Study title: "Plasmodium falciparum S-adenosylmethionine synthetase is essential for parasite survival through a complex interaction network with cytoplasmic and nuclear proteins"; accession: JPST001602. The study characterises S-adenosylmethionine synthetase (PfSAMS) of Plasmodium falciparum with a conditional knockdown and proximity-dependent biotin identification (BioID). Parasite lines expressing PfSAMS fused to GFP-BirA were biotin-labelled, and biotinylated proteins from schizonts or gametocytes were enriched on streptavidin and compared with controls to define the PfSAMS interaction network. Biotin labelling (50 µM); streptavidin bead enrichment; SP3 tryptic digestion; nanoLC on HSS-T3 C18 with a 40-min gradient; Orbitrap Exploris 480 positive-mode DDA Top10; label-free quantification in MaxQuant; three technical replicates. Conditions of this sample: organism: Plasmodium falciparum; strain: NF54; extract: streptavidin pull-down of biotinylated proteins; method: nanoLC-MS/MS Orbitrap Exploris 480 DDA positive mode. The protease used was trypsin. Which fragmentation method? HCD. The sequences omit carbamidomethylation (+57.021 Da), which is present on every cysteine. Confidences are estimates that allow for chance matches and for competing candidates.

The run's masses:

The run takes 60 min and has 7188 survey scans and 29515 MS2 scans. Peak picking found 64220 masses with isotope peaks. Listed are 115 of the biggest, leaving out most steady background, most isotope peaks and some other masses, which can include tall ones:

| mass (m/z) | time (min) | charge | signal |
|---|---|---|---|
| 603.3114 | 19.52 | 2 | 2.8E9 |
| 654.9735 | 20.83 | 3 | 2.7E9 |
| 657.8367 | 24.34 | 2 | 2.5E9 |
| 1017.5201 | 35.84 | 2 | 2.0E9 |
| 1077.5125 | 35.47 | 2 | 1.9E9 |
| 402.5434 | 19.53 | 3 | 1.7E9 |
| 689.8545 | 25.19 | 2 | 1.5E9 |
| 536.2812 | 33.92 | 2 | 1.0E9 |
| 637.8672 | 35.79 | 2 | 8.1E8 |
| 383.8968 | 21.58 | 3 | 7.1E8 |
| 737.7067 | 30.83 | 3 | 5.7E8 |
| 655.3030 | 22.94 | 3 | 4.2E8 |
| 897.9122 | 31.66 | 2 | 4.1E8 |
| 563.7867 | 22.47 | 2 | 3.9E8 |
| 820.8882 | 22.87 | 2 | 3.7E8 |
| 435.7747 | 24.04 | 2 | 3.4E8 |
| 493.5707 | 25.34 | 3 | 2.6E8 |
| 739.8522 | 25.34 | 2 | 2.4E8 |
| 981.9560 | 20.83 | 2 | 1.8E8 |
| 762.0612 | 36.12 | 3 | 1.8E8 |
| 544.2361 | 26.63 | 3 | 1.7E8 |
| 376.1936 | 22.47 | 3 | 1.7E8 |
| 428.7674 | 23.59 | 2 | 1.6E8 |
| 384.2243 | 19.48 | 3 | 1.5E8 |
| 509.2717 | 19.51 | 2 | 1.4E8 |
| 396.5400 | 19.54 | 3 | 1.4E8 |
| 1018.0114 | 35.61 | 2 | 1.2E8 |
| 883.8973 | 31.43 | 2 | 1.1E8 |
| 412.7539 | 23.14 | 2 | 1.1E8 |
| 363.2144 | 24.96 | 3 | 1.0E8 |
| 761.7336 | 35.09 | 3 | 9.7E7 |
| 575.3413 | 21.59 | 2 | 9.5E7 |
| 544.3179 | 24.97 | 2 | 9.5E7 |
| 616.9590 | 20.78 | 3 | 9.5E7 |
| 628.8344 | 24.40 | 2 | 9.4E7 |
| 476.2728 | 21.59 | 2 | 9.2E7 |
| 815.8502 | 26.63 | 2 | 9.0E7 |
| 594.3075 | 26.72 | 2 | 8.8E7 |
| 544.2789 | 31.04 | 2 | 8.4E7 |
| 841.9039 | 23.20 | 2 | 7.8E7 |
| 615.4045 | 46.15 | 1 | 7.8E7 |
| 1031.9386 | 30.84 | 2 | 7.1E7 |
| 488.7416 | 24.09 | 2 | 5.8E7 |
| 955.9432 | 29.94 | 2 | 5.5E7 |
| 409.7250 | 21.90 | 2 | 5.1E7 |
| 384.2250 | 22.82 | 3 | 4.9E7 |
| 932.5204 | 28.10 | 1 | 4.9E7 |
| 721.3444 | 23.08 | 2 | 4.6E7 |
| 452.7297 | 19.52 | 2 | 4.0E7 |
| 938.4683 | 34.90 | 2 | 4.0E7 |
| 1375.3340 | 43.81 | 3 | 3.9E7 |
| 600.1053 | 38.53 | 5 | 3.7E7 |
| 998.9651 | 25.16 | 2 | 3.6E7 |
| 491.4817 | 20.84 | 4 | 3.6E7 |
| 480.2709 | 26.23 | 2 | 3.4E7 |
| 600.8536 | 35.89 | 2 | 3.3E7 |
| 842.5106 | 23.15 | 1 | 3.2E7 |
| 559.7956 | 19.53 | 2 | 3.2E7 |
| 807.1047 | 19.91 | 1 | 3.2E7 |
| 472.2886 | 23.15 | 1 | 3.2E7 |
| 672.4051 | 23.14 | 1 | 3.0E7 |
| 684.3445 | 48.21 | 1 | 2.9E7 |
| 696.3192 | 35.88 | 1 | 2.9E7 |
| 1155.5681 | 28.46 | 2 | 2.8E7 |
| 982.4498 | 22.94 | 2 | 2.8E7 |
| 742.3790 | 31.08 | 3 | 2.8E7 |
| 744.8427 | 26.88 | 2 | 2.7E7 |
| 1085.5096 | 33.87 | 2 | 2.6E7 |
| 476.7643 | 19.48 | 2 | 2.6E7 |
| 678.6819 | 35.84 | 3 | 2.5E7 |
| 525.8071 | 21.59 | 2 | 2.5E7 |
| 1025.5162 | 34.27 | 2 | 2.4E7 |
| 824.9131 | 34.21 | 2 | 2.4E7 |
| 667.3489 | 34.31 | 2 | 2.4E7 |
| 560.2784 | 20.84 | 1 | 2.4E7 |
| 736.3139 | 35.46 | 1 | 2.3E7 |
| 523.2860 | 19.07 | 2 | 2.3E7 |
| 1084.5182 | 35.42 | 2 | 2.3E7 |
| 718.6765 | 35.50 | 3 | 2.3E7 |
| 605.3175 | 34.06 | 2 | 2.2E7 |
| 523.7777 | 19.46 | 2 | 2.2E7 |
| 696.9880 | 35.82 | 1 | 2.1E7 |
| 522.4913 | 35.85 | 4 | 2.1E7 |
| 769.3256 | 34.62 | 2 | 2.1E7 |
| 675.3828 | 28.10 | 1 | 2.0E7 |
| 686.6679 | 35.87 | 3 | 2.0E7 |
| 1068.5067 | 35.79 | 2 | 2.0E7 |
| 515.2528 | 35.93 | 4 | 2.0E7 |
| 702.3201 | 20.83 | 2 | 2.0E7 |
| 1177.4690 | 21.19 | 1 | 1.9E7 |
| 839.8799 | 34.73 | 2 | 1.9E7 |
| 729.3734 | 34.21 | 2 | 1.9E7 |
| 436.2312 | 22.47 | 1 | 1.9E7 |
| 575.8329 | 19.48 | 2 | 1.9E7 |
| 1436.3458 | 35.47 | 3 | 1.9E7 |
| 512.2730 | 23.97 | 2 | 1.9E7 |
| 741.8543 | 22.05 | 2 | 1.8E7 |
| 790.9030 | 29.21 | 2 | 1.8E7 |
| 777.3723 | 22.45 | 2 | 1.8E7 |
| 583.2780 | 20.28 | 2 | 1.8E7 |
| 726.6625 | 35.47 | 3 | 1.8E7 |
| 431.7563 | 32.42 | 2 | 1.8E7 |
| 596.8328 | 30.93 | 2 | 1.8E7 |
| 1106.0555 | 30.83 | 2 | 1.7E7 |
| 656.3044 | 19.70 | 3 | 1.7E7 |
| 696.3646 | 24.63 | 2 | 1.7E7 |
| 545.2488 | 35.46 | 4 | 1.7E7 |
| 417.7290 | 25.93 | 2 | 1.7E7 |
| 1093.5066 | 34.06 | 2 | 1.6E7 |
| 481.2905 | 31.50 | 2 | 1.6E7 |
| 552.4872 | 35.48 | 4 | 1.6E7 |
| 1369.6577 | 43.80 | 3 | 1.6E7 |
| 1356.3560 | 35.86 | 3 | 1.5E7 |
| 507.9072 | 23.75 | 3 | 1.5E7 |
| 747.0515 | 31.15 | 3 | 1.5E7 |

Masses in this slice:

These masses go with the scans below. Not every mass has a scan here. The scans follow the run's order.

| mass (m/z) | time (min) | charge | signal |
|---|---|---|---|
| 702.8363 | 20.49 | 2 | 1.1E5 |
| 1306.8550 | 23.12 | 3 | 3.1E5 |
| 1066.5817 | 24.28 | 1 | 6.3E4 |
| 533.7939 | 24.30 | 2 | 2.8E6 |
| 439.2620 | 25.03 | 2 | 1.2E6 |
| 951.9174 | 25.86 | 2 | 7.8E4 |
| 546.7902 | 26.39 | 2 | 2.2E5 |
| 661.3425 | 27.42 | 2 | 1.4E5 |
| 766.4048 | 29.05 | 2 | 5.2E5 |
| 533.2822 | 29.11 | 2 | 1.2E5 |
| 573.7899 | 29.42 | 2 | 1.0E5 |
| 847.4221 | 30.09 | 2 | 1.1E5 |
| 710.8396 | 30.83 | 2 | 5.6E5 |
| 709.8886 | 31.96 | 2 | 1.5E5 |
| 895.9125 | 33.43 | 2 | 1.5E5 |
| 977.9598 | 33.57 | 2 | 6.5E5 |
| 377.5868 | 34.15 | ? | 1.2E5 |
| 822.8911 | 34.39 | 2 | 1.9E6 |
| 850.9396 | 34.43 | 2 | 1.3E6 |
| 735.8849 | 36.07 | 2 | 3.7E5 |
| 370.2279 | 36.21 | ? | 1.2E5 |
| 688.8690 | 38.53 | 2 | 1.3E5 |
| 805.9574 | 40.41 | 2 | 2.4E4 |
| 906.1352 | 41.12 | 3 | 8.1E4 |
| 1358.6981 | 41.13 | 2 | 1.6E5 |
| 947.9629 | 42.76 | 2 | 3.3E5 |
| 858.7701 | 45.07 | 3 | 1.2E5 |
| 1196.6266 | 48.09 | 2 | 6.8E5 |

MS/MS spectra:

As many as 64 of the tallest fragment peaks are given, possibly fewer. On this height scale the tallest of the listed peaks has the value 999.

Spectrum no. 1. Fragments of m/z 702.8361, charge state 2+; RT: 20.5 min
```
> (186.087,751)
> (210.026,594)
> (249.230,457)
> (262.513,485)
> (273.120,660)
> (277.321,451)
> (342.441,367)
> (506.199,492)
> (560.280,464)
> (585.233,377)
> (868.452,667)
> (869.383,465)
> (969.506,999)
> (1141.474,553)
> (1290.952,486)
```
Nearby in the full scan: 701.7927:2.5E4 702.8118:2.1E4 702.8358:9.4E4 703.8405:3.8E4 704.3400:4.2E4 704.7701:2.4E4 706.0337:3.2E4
Best candidate: ANSYTTEYAASVK, highly likely, 90%
Fragment annotation: b2 186.09, b3 273.12, y8 868.45, y9 969.51, b11-H2O 1141.47

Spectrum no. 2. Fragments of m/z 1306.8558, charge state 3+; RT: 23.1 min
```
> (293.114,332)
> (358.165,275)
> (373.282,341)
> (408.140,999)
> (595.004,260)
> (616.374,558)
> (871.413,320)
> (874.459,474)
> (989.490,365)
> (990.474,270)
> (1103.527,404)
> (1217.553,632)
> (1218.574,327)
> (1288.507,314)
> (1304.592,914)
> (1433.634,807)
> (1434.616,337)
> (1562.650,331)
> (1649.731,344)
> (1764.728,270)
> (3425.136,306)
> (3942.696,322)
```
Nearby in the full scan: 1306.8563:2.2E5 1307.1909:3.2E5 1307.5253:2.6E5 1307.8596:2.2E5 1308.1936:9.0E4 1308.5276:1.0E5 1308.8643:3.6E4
Best candidate: YEDLEEEKEGENDDEEDSNSEESNNDEENELIK, highly likely, 90%
Fragment annotation: b2 293.11, y3 373.28, b3 408.14, y5 616.37, y7 874.46, y8 989.49, y9 1103.53, y10 1217.55, y11 1304.59, y12 1433.63, y14 1649.73

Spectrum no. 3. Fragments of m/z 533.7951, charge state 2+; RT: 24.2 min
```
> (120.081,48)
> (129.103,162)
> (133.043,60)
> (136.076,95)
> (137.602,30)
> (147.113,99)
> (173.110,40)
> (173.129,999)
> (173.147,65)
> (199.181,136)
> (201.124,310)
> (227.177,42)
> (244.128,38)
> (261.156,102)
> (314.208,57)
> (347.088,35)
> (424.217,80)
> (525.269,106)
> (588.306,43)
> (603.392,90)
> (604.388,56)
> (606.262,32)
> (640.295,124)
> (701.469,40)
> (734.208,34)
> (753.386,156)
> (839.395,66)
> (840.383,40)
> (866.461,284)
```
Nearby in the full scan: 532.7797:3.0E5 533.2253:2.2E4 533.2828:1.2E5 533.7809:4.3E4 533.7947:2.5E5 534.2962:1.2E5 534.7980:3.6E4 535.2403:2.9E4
Best candidate: TVLLDTYNK, almost certain, 99%
Fragment annotation: y1-H2O 129.10, Imm-Y 136.08, y1 147.11, a2 173.13, int LL-CO 199.18, b2 201.12, int LL 227.18, y2-NH3 244.13, y2 261.16, b3 314.21, y3 424.22, y4 525.27, y5 640.30, y6 753.39, y7 866.46

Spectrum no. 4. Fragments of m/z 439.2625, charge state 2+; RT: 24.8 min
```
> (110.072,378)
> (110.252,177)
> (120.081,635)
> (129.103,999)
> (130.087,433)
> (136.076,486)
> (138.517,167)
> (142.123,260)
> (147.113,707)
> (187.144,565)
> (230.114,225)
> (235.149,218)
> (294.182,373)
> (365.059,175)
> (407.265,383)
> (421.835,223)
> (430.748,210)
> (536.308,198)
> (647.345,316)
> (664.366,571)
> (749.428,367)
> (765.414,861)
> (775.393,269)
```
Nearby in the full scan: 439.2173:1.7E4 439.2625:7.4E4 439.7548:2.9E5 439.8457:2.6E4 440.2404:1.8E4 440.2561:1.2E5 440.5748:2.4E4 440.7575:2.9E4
Best candidate: none found

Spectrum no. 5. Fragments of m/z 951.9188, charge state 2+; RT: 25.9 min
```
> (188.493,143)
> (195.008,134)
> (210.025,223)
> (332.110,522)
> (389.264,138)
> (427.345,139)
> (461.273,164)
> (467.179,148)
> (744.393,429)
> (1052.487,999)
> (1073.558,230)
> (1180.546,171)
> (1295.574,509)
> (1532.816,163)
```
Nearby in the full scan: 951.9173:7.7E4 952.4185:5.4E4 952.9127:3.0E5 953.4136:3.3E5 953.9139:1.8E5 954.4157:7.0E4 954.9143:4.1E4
Best candidate: TDDYLDQPCYETINR, highly likely, 90%
Fragment annotation: b3 332.11, y8 1052.49, y9 1180.55, y10 1295.57

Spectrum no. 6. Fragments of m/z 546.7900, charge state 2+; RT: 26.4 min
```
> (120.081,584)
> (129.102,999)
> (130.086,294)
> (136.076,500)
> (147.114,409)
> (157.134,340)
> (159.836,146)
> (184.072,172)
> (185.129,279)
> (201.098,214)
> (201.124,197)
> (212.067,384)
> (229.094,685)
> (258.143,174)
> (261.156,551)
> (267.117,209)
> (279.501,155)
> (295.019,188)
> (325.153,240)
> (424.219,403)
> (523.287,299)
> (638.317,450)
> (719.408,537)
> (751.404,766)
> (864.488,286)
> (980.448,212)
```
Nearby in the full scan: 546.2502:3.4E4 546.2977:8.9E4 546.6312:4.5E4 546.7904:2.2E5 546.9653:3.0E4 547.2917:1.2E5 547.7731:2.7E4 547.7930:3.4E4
Best candidate: NNLLDVYNK, almost certain, 99%
Fragment annotation: y1-H2O 129.10, y1-NH3 130.09, Imm-Y 136.08, y1 147.11, a2 201.10, b2-NH3 212.07, b2 229.09, y2 261.16, b3-NH3 325.15, y3 424.22, y4 523.29, y5 638.32, y6 751.40, y7 864.49

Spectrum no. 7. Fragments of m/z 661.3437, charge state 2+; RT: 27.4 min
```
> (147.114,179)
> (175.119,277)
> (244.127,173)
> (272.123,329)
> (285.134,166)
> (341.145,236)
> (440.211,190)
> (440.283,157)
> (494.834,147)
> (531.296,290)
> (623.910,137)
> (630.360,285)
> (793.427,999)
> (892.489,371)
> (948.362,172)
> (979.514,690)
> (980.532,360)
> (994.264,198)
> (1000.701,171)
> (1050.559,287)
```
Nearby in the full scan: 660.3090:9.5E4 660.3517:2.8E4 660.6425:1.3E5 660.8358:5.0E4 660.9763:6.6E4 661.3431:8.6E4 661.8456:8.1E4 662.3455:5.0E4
Best candidate: GDVASVYVQIDR, almost certain, 99%
Fragment annotation: y1 175.12, a3 244.13, b3 272.12, y4 531.30, y5 630.36, y6 793.43, y7 892.49, y8 979.51, y9 1050.56

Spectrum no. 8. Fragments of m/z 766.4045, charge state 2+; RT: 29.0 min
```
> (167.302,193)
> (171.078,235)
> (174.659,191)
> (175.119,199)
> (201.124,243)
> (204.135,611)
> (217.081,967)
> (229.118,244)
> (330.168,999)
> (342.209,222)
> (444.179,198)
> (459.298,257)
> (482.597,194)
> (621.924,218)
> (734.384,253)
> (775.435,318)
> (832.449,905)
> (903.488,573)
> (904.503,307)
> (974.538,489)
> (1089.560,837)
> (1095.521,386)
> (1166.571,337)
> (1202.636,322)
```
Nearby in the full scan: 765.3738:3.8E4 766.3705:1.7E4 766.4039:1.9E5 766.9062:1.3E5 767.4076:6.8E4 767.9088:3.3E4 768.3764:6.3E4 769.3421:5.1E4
Best candidate: TDILDAAGNTTAAIGK, almost certain, 99%
Fragment annotation: int DI-CO 201.12, y2 204.14, b2 217.08, int DI 229.12, b3 330.17, y5 459.30, y8 775.44, y9 832.45, y10 903.49, y11 974.54, y12 1089.56, y13 1202.64

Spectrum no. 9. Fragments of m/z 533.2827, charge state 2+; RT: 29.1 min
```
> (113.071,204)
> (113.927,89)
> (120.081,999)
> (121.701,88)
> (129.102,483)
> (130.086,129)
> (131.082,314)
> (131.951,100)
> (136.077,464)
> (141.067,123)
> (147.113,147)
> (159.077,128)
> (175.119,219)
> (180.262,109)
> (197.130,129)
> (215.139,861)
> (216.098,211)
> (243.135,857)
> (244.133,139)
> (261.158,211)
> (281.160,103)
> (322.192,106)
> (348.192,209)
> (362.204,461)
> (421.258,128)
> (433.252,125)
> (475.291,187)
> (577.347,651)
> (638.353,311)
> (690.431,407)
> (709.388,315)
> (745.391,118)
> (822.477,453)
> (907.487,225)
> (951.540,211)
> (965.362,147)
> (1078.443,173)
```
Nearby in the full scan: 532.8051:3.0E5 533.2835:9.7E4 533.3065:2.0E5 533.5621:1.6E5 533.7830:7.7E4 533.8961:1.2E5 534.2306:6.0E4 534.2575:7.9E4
Best candidate: GTGCLGVVFR, almost certain, 99%
Fragment annotation: Imm-F 120.08, a2 131.08, b2-H2O 141.07, b2 159.08, y1 175.12, b3 216.10, y2 322.19, y3 421.26, y5 577.35, y6 690.43, y8 907.49
Looks chimeric with: IELAYLTNK (2+, m/z 532.80): y1 147.11, b2 243.14, y2 261.16, y3 362.20, y4 475.29, y5 638.35, y6 709.39, y7 822.48

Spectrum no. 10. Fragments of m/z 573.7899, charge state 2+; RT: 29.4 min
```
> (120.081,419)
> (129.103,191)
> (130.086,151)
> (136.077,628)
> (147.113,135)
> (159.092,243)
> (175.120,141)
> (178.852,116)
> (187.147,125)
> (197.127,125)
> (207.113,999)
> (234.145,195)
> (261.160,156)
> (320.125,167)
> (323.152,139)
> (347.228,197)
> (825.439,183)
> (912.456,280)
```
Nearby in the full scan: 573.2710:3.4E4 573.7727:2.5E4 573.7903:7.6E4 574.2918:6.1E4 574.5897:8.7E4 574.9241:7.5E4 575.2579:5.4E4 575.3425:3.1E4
Best candidate: SFSSYIDLSK, highly likely, 90%
Fragment annotation: Imm-F 120.08, y1-H2O 129.10, y1-NH3 130.09, Imm-Y 136.08, y1 147.11, a2 207.11, y2 234.15, y3 347.23, y7 825.44, y8 912.46

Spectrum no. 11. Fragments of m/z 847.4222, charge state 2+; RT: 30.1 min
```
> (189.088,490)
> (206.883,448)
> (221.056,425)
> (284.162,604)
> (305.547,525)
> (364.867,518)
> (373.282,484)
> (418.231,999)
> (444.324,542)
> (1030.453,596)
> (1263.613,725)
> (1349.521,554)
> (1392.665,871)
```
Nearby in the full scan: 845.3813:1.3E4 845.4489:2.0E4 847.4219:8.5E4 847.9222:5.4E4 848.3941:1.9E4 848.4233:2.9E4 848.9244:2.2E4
Best candidate: STIESTNCDEIALLK, highly likely, 90%
Fragment annotation: b2 189.09, b3-H2O 284.16, y3 373.28, y4 444.32, y11 1263.61, y12 1392.67

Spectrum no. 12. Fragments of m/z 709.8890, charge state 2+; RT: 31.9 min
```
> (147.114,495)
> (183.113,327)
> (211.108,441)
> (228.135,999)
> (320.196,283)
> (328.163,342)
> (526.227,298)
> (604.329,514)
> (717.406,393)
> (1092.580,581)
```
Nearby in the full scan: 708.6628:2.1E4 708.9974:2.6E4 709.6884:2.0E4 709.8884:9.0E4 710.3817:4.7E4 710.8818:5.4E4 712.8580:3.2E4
Best candidate: INVNNFILQSEK, highly likely, 90%
Fragment annotation: y1 147.11, b2-NH3 211.11, b2 228.14, int NVN 328.16, y5 604.33, y6 717.41, y9 1092.58

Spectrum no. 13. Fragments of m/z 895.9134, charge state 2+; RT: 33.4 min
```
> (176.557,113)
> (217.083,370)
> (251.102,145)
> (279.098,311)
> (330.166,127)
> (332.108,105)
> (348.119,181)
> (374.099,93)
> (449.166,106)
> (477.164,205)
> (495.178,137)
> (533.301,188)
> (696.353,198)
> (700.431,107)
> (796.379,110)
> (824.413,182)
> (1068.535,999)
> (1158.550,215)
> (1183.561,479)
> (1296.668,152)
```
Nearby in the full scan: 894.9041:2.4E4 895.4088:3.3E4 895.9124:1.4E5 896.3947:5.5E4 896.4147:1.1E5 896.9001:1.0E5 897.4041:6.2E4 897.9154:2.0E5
Best candidate: YDSEIDPFQYSEGLK, almost certain, 99%
Fragment annotation: int SE 217.08, a2 251.10, b2 279.10, int SEI 330.17, int DSE 332.11, b3-H2O 348.12, b4-H2O 477.16, b4 495.18, y5 533.30, y6 696.35, y7 824.41, y9 1068.54, y10 1183.56, y11 1296.67

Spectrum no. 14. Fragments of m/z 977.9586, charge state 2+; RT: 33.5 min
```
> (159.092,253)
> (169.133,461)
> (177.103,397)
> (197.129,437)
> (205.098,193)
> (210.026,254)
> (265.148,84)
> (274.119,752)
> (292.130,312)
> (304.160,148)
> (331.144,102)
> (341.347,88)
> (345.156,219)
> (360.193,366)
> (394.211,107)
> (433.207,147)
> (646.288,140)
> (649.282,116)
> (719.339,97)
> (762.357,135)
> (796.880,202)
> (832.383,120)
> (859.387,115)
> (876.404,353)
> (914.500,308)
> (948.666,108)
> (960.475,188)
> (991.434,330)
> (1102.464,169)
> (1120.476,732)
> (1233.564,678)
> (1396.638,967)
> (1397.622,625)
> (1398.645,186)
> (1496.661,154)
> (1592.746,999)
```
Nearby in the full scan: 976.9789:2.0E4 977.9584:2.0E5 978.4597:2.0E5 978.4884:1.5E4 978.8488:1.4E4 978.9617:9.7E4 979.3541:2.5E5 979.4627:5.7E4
Best candidate: GFSAPVYIEDNLTDEER, almost certain, 99%
Fragment annotation: int PV-CO 169.13, a2 177.10, int PV 197.13, b2 205.10, b3-H2O 274.12, b3 292.13, y2 304.16, b4-H2O 345.16, int PVY 360.19, y3 433.21, y5 649.28, y6 762.36, y13²⁺ 796.88, y14²⁺ 832.38, y7-NH3 859.39, y7 876.40, y8 991.43, y9-H2O 1102.46, y9 1120.48, y10 1233.56, y11 1396.64, y13 1592.75

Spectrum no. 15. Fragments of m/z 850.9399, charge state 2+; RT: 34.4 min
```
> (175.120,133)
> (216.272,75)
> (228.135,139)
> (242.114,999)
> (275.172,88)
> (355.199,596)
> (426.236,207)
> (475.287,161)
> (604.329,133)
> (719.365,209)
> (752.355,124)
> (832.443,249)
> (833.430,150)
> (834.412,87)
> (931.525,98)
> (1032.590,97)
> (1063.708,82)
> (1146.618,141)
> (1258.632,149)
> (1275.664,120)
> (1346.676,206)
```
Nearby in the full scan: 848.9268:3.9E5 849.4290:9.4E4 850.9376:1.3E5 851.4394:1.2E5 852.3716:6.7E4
Best candidate: [Acetyl]-AQLAENTVLDESIQK, almost certain, 99%
Fragment annotation: b2 242.11, y2 275.17, b3 355.20, b4 426.24, y4 475.29, y5 604.33, y6 719.37, b7-H2O 752.36, y7 832.44, y8 931.53, y10 1146.62, y11-NH3 1258.63, y11 1275.66, y12 1346.68

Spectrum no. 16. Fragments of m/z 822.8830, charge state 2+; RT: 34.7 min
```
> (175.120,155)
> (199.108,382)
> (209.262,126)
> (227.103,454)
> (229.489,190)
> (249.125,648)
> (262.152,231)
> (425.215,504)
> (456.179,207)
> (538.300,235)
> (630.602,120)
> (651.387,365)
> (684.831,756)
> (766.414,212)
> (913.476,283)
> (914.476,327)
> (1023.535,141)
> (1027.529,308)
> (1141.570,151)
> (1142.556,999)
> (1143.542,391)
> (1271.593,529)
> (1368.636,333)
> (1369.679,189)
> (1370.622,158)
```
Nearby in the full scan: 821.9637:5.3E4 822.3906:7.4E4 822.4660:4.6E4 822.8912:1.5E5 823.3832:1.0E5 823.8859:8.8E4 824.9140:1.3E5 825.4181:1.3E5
Best candidate: EFPEN[Deamidated]NFDLIYSR, highly likely, 95%
Fragment annotation: y1 175.12, int PE-CO 199.11, int PE 227.10, a2 249.13, y2 262.15, y3 425.22, y4 538.30, y5 651.39, y11²⁺ 684.83, y6 766.41, y7 913.48, y7 iso1 914.48, y8 1027.53, y9 1142.56, y10 1271.59, y11 1368.64

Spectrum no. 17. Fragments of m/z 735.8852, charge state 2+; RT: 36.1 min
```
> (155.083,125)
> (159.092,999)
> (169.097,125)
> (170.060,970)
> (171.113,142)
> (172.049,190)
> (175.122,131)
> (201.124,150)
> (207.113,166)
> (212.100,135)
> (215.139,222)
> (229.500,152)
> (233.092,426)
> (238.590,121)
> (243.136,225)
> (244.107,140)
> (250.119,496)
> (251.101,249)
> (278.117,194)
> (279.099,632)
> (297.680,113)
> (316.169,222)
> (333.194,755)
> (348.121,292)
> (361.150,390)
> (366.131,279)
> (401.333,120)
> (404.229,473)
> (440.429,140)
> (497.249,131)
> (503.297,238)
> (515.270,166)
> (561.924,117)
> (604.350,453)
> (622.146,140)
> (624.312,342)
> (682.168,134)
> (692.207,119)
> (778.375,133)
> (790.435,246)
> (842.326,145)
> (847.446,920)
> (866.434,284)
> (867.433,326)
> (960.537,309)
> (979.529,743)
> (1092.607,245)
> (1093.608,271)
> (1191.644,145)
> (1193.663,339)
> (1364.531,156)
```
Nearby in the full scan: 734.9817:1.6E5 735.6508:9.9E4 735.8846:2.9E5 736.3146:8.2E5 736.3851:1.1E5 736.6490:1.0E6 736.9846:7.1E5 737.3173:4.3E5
Best candidate: NYTILEIGSGFTR, almost certain, 99%
Fragment annotation: y1 175.12, a2 250.12, b2 278.12, b3-H2O 361.15, y6 624.31, b7 847.45, y8 866.43, y9 979.53, y10 1092.61, y10 iso1 1093.61, y11 1193.66

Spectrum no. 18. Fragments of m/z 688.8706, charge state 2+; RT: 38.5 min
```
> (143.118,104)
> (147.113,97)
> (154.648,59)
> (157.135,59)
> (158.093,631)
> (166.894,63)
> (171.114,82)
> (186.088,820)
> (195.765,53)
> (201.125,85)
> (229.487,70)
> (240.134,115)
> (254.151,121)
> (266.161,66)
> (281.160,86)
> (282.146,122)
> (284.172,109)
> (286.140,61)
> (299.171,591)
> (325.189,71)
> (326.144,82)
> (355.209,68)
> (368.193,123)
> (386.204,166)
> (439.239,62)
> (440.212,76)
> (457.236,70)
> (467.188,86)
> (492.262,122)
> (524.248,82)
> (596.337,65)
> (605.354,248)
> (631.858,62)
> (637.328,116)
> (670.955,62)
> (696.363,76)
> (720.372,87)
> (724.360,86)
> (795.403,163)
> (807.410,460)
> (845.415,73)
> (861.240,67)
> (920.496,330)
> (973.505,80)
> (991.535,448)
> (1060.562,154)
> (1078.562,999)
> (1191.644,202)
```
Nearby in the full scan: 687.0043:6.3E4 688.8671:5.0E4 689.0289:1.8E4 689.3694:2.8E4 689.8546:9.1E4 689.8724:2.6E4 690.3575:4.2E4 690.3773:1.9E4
Best candidate: no peptide assigned

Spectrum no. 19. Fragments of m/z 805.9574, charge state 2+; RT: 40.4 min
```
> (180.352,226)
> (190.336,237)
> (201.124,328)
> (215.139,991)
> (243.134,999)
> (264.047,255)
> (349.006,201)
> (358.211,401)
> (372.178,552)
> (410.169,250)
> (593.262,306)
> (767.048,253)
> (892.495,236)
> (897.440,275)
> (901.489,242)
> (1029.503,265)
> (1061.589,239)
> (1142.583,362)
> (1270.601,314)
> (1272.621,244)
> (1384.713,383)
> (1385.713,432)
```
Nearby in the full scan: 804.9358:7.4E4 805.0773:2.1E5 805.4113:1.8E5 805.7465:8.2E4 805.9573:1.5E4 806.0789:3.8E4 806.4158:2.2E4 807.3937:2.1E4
Best candidate: IEEIINSLLDIPNK, about even, 40%
Fragment annotation: a2 215.14, b2 243.13, y3 358.21, b3 372.18

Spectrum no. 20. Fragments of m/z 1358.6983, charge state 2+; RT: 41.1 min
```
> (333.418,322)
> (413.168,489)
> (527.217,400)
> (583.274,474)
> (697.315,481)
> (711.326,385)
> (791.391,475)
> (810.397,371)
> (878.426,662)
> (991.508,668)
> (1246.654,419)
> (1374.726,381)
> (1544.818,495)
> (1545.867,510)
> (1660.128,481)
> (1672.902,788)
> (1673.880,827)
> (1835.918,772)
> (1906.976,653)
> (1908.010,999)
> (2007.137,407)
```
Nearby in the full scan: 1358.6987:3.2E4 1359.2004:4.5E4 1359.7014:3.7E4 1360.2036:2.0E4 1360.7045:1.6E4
Best candidate: AINPDEAVAYGAAVQAAILSGDQSSAVK, highly likely, 90%
Fragment annotation: int PDEA 413.17, int PDEAVA 583.27, b7 711.33, y8 791.39, b8 810.40, y9 878.43, y10 991.51, y13 1246.65, y14 1374.73, y16 1544.82, y18 1672.90, y19 1835.92, y20 1906.98, b20-H2O 1908.01

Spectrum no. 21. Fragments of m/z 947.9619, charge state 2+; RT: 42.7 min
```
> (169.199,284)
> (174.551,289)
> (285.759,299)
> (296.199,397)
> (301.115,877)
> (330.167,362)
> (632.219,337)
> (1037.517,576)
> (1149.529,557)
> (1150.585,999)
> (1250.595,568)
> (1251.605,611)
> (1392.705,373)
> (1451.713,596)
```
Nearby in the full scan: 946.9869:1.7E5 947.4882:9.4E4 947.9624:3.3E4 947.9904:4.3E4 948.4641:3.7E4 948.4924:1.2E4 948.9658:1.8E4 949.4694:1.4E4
Best candidate: GNEMAEILSDFPELTTK, highly likely, 90%
Fragment annotation: b3 301.12, y9 1037.52, y10 1150.59, y12 1392.71

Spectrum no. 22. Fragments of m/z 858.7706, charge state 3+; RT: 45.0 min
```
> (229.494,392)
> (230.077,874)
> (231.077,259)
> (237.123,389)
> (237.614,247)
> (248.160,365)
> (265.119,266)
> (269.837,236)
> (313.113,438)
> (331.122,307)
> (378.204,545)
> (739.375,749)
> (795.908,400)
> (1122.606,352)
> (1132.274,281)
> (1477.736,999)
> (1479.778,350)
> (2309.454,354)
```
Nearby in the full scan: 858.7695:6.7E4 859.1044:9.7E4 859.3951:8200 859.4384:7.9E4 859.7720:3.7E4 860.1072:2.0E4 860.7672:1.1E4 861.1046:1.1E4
Best candidate: DNTYTYLILPEKFEEELIDTK, highly likely, 90%
Fragment annotation: b2 230.08, int TY-CO 237.12, y2 248.16, int TY 265.12, b3-H2O 313.11, b3 331.12, int TYL 378.20, y12²⁺ 739.38, y13²⁺ 795.91, y18²⁺ 1122.61, y12 1477.74

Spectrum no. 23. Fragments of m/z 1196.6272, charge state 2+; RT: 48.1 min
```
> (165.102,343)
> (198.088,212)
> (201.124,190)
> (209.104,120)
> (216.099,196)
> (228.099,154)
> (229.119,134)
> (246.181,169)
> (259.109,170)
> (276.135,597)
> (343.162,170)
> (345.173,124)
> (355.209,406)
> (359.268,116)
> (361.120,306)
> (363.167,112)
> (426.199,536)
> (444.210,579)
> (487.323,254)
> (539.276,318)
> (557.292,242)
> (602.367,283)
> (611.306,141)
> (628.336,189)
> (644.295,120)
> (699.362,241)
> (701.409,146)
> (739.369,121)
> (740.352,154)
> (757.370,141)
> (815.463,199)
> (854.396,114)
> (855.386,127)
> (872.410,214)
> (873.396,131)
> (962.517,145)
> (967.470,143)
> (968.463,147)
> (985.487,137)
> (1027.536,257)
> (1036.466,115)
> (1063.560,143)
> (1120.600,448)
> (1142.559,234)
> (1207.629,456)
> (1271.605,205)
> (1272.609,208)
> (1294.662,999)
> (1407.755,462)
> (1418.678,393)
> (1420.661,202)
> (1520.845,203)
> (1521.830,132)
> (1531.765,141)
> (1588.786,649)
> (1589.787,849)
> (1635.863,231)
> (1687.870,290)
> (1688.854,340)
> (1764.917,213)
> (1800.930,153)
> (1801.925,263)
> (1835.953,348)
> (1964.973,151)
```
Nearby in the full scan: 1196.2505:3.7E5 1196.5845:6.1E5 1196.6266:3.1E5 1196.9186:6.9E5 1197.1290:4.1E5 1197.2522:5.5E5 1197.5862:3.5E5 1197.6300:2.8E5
Best candidate: DLNTLAEDLLSSGTFNVDQIVK, highly likely, 90%
Fragment annotation: int NT-H2O 198.09, a2 201.12, int NT 216.10, b2 229.12, y2 246.18, b3 343.16, y3 359.27, int TFN 363.17, b4-H2O 426.20, b4 444.21, y4 487.32, b5-H2O 539.28, b5 557.29, b6-NH3 611.31, b6 628.34, y6 701.41, b7-H2O 739.37, b7-NH3 740.35, b7 757.37, y7 815.46, b8-H2O 854.40, b8-NH3 855.39, b8 872.41, y8 962.52, b9-H2O 967.47, b9-NH3 968.46, b9 985.49, y9 1063.56, y10 1120.60, y11 1207.63, b12 1272.61, y12 1294.66, y13 1407.76, y14 1520.85, y15 1635.86, y16 1764.92, y17 1835.95

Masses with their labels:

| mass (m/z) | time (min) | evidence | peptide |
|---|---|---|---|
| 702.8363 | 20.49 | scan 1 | ANSYTTEYAASVK |
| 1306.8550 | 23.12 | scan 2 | YEDLEEEKEGENDDEEDSNSEESNNDEENELIK |
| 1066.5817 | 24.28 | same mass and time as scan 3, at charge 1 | TVLLDTYNK |
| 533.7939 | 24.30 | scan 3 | TVLLDTYNK |
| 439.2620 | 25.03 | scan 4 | unknown |
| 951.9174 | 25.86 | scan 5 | TDDYLDQPCYETINR |
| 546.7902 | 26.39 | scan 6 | NNLLDVYNK |
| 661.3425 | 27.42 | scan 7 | GDVASVYVQIDR |
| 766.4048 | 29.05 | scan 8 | TDILDAAGNTTAAIGK |
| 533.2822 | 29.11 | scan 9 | GTGCLGVVFR |
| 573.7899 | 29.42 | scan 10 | SFSSYIDLSK |
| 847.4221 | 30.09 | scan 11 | STIESTNCDEIALLK |
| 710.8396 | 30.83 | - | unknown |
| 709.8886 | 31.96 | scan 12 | INVNNFILQSEK |
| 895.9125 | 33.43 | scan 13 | YDSEIDPFQYSEGLK |
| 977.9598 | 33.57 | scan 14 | GFSAPVYIEDNLTDEER |
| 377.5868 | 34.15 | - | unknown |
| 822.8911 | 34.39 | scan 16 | EFPEN[Deamidated]NFDLIYSR |
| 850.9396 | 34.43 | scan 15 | [Acetyl]-AQLAENTVLDESIQK |
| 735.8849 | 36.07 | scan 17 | NYTILEIGSGFTR |
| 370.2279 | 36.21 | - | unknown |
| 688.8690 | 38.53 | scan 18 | unknown |
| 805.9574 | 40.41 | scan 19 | IEEIINSLLDIPNK (only a guess) |
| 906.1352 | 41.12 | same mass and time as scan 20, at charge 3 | AINPDEAVAYGAAVQAAILSGDQSSAVK |
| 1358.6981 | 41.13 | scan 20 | AINPDEAVAYGAAVQAAILSGDQSSAVK |
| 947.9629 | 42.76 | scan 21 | GNEMAEILSDFPELTTK |
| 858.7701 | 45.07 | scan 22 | DNTYTYLILPEKFEEELIDTK |
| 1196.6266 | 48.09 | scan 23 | DLNTLAEDLLSSGTFNVDQIVK |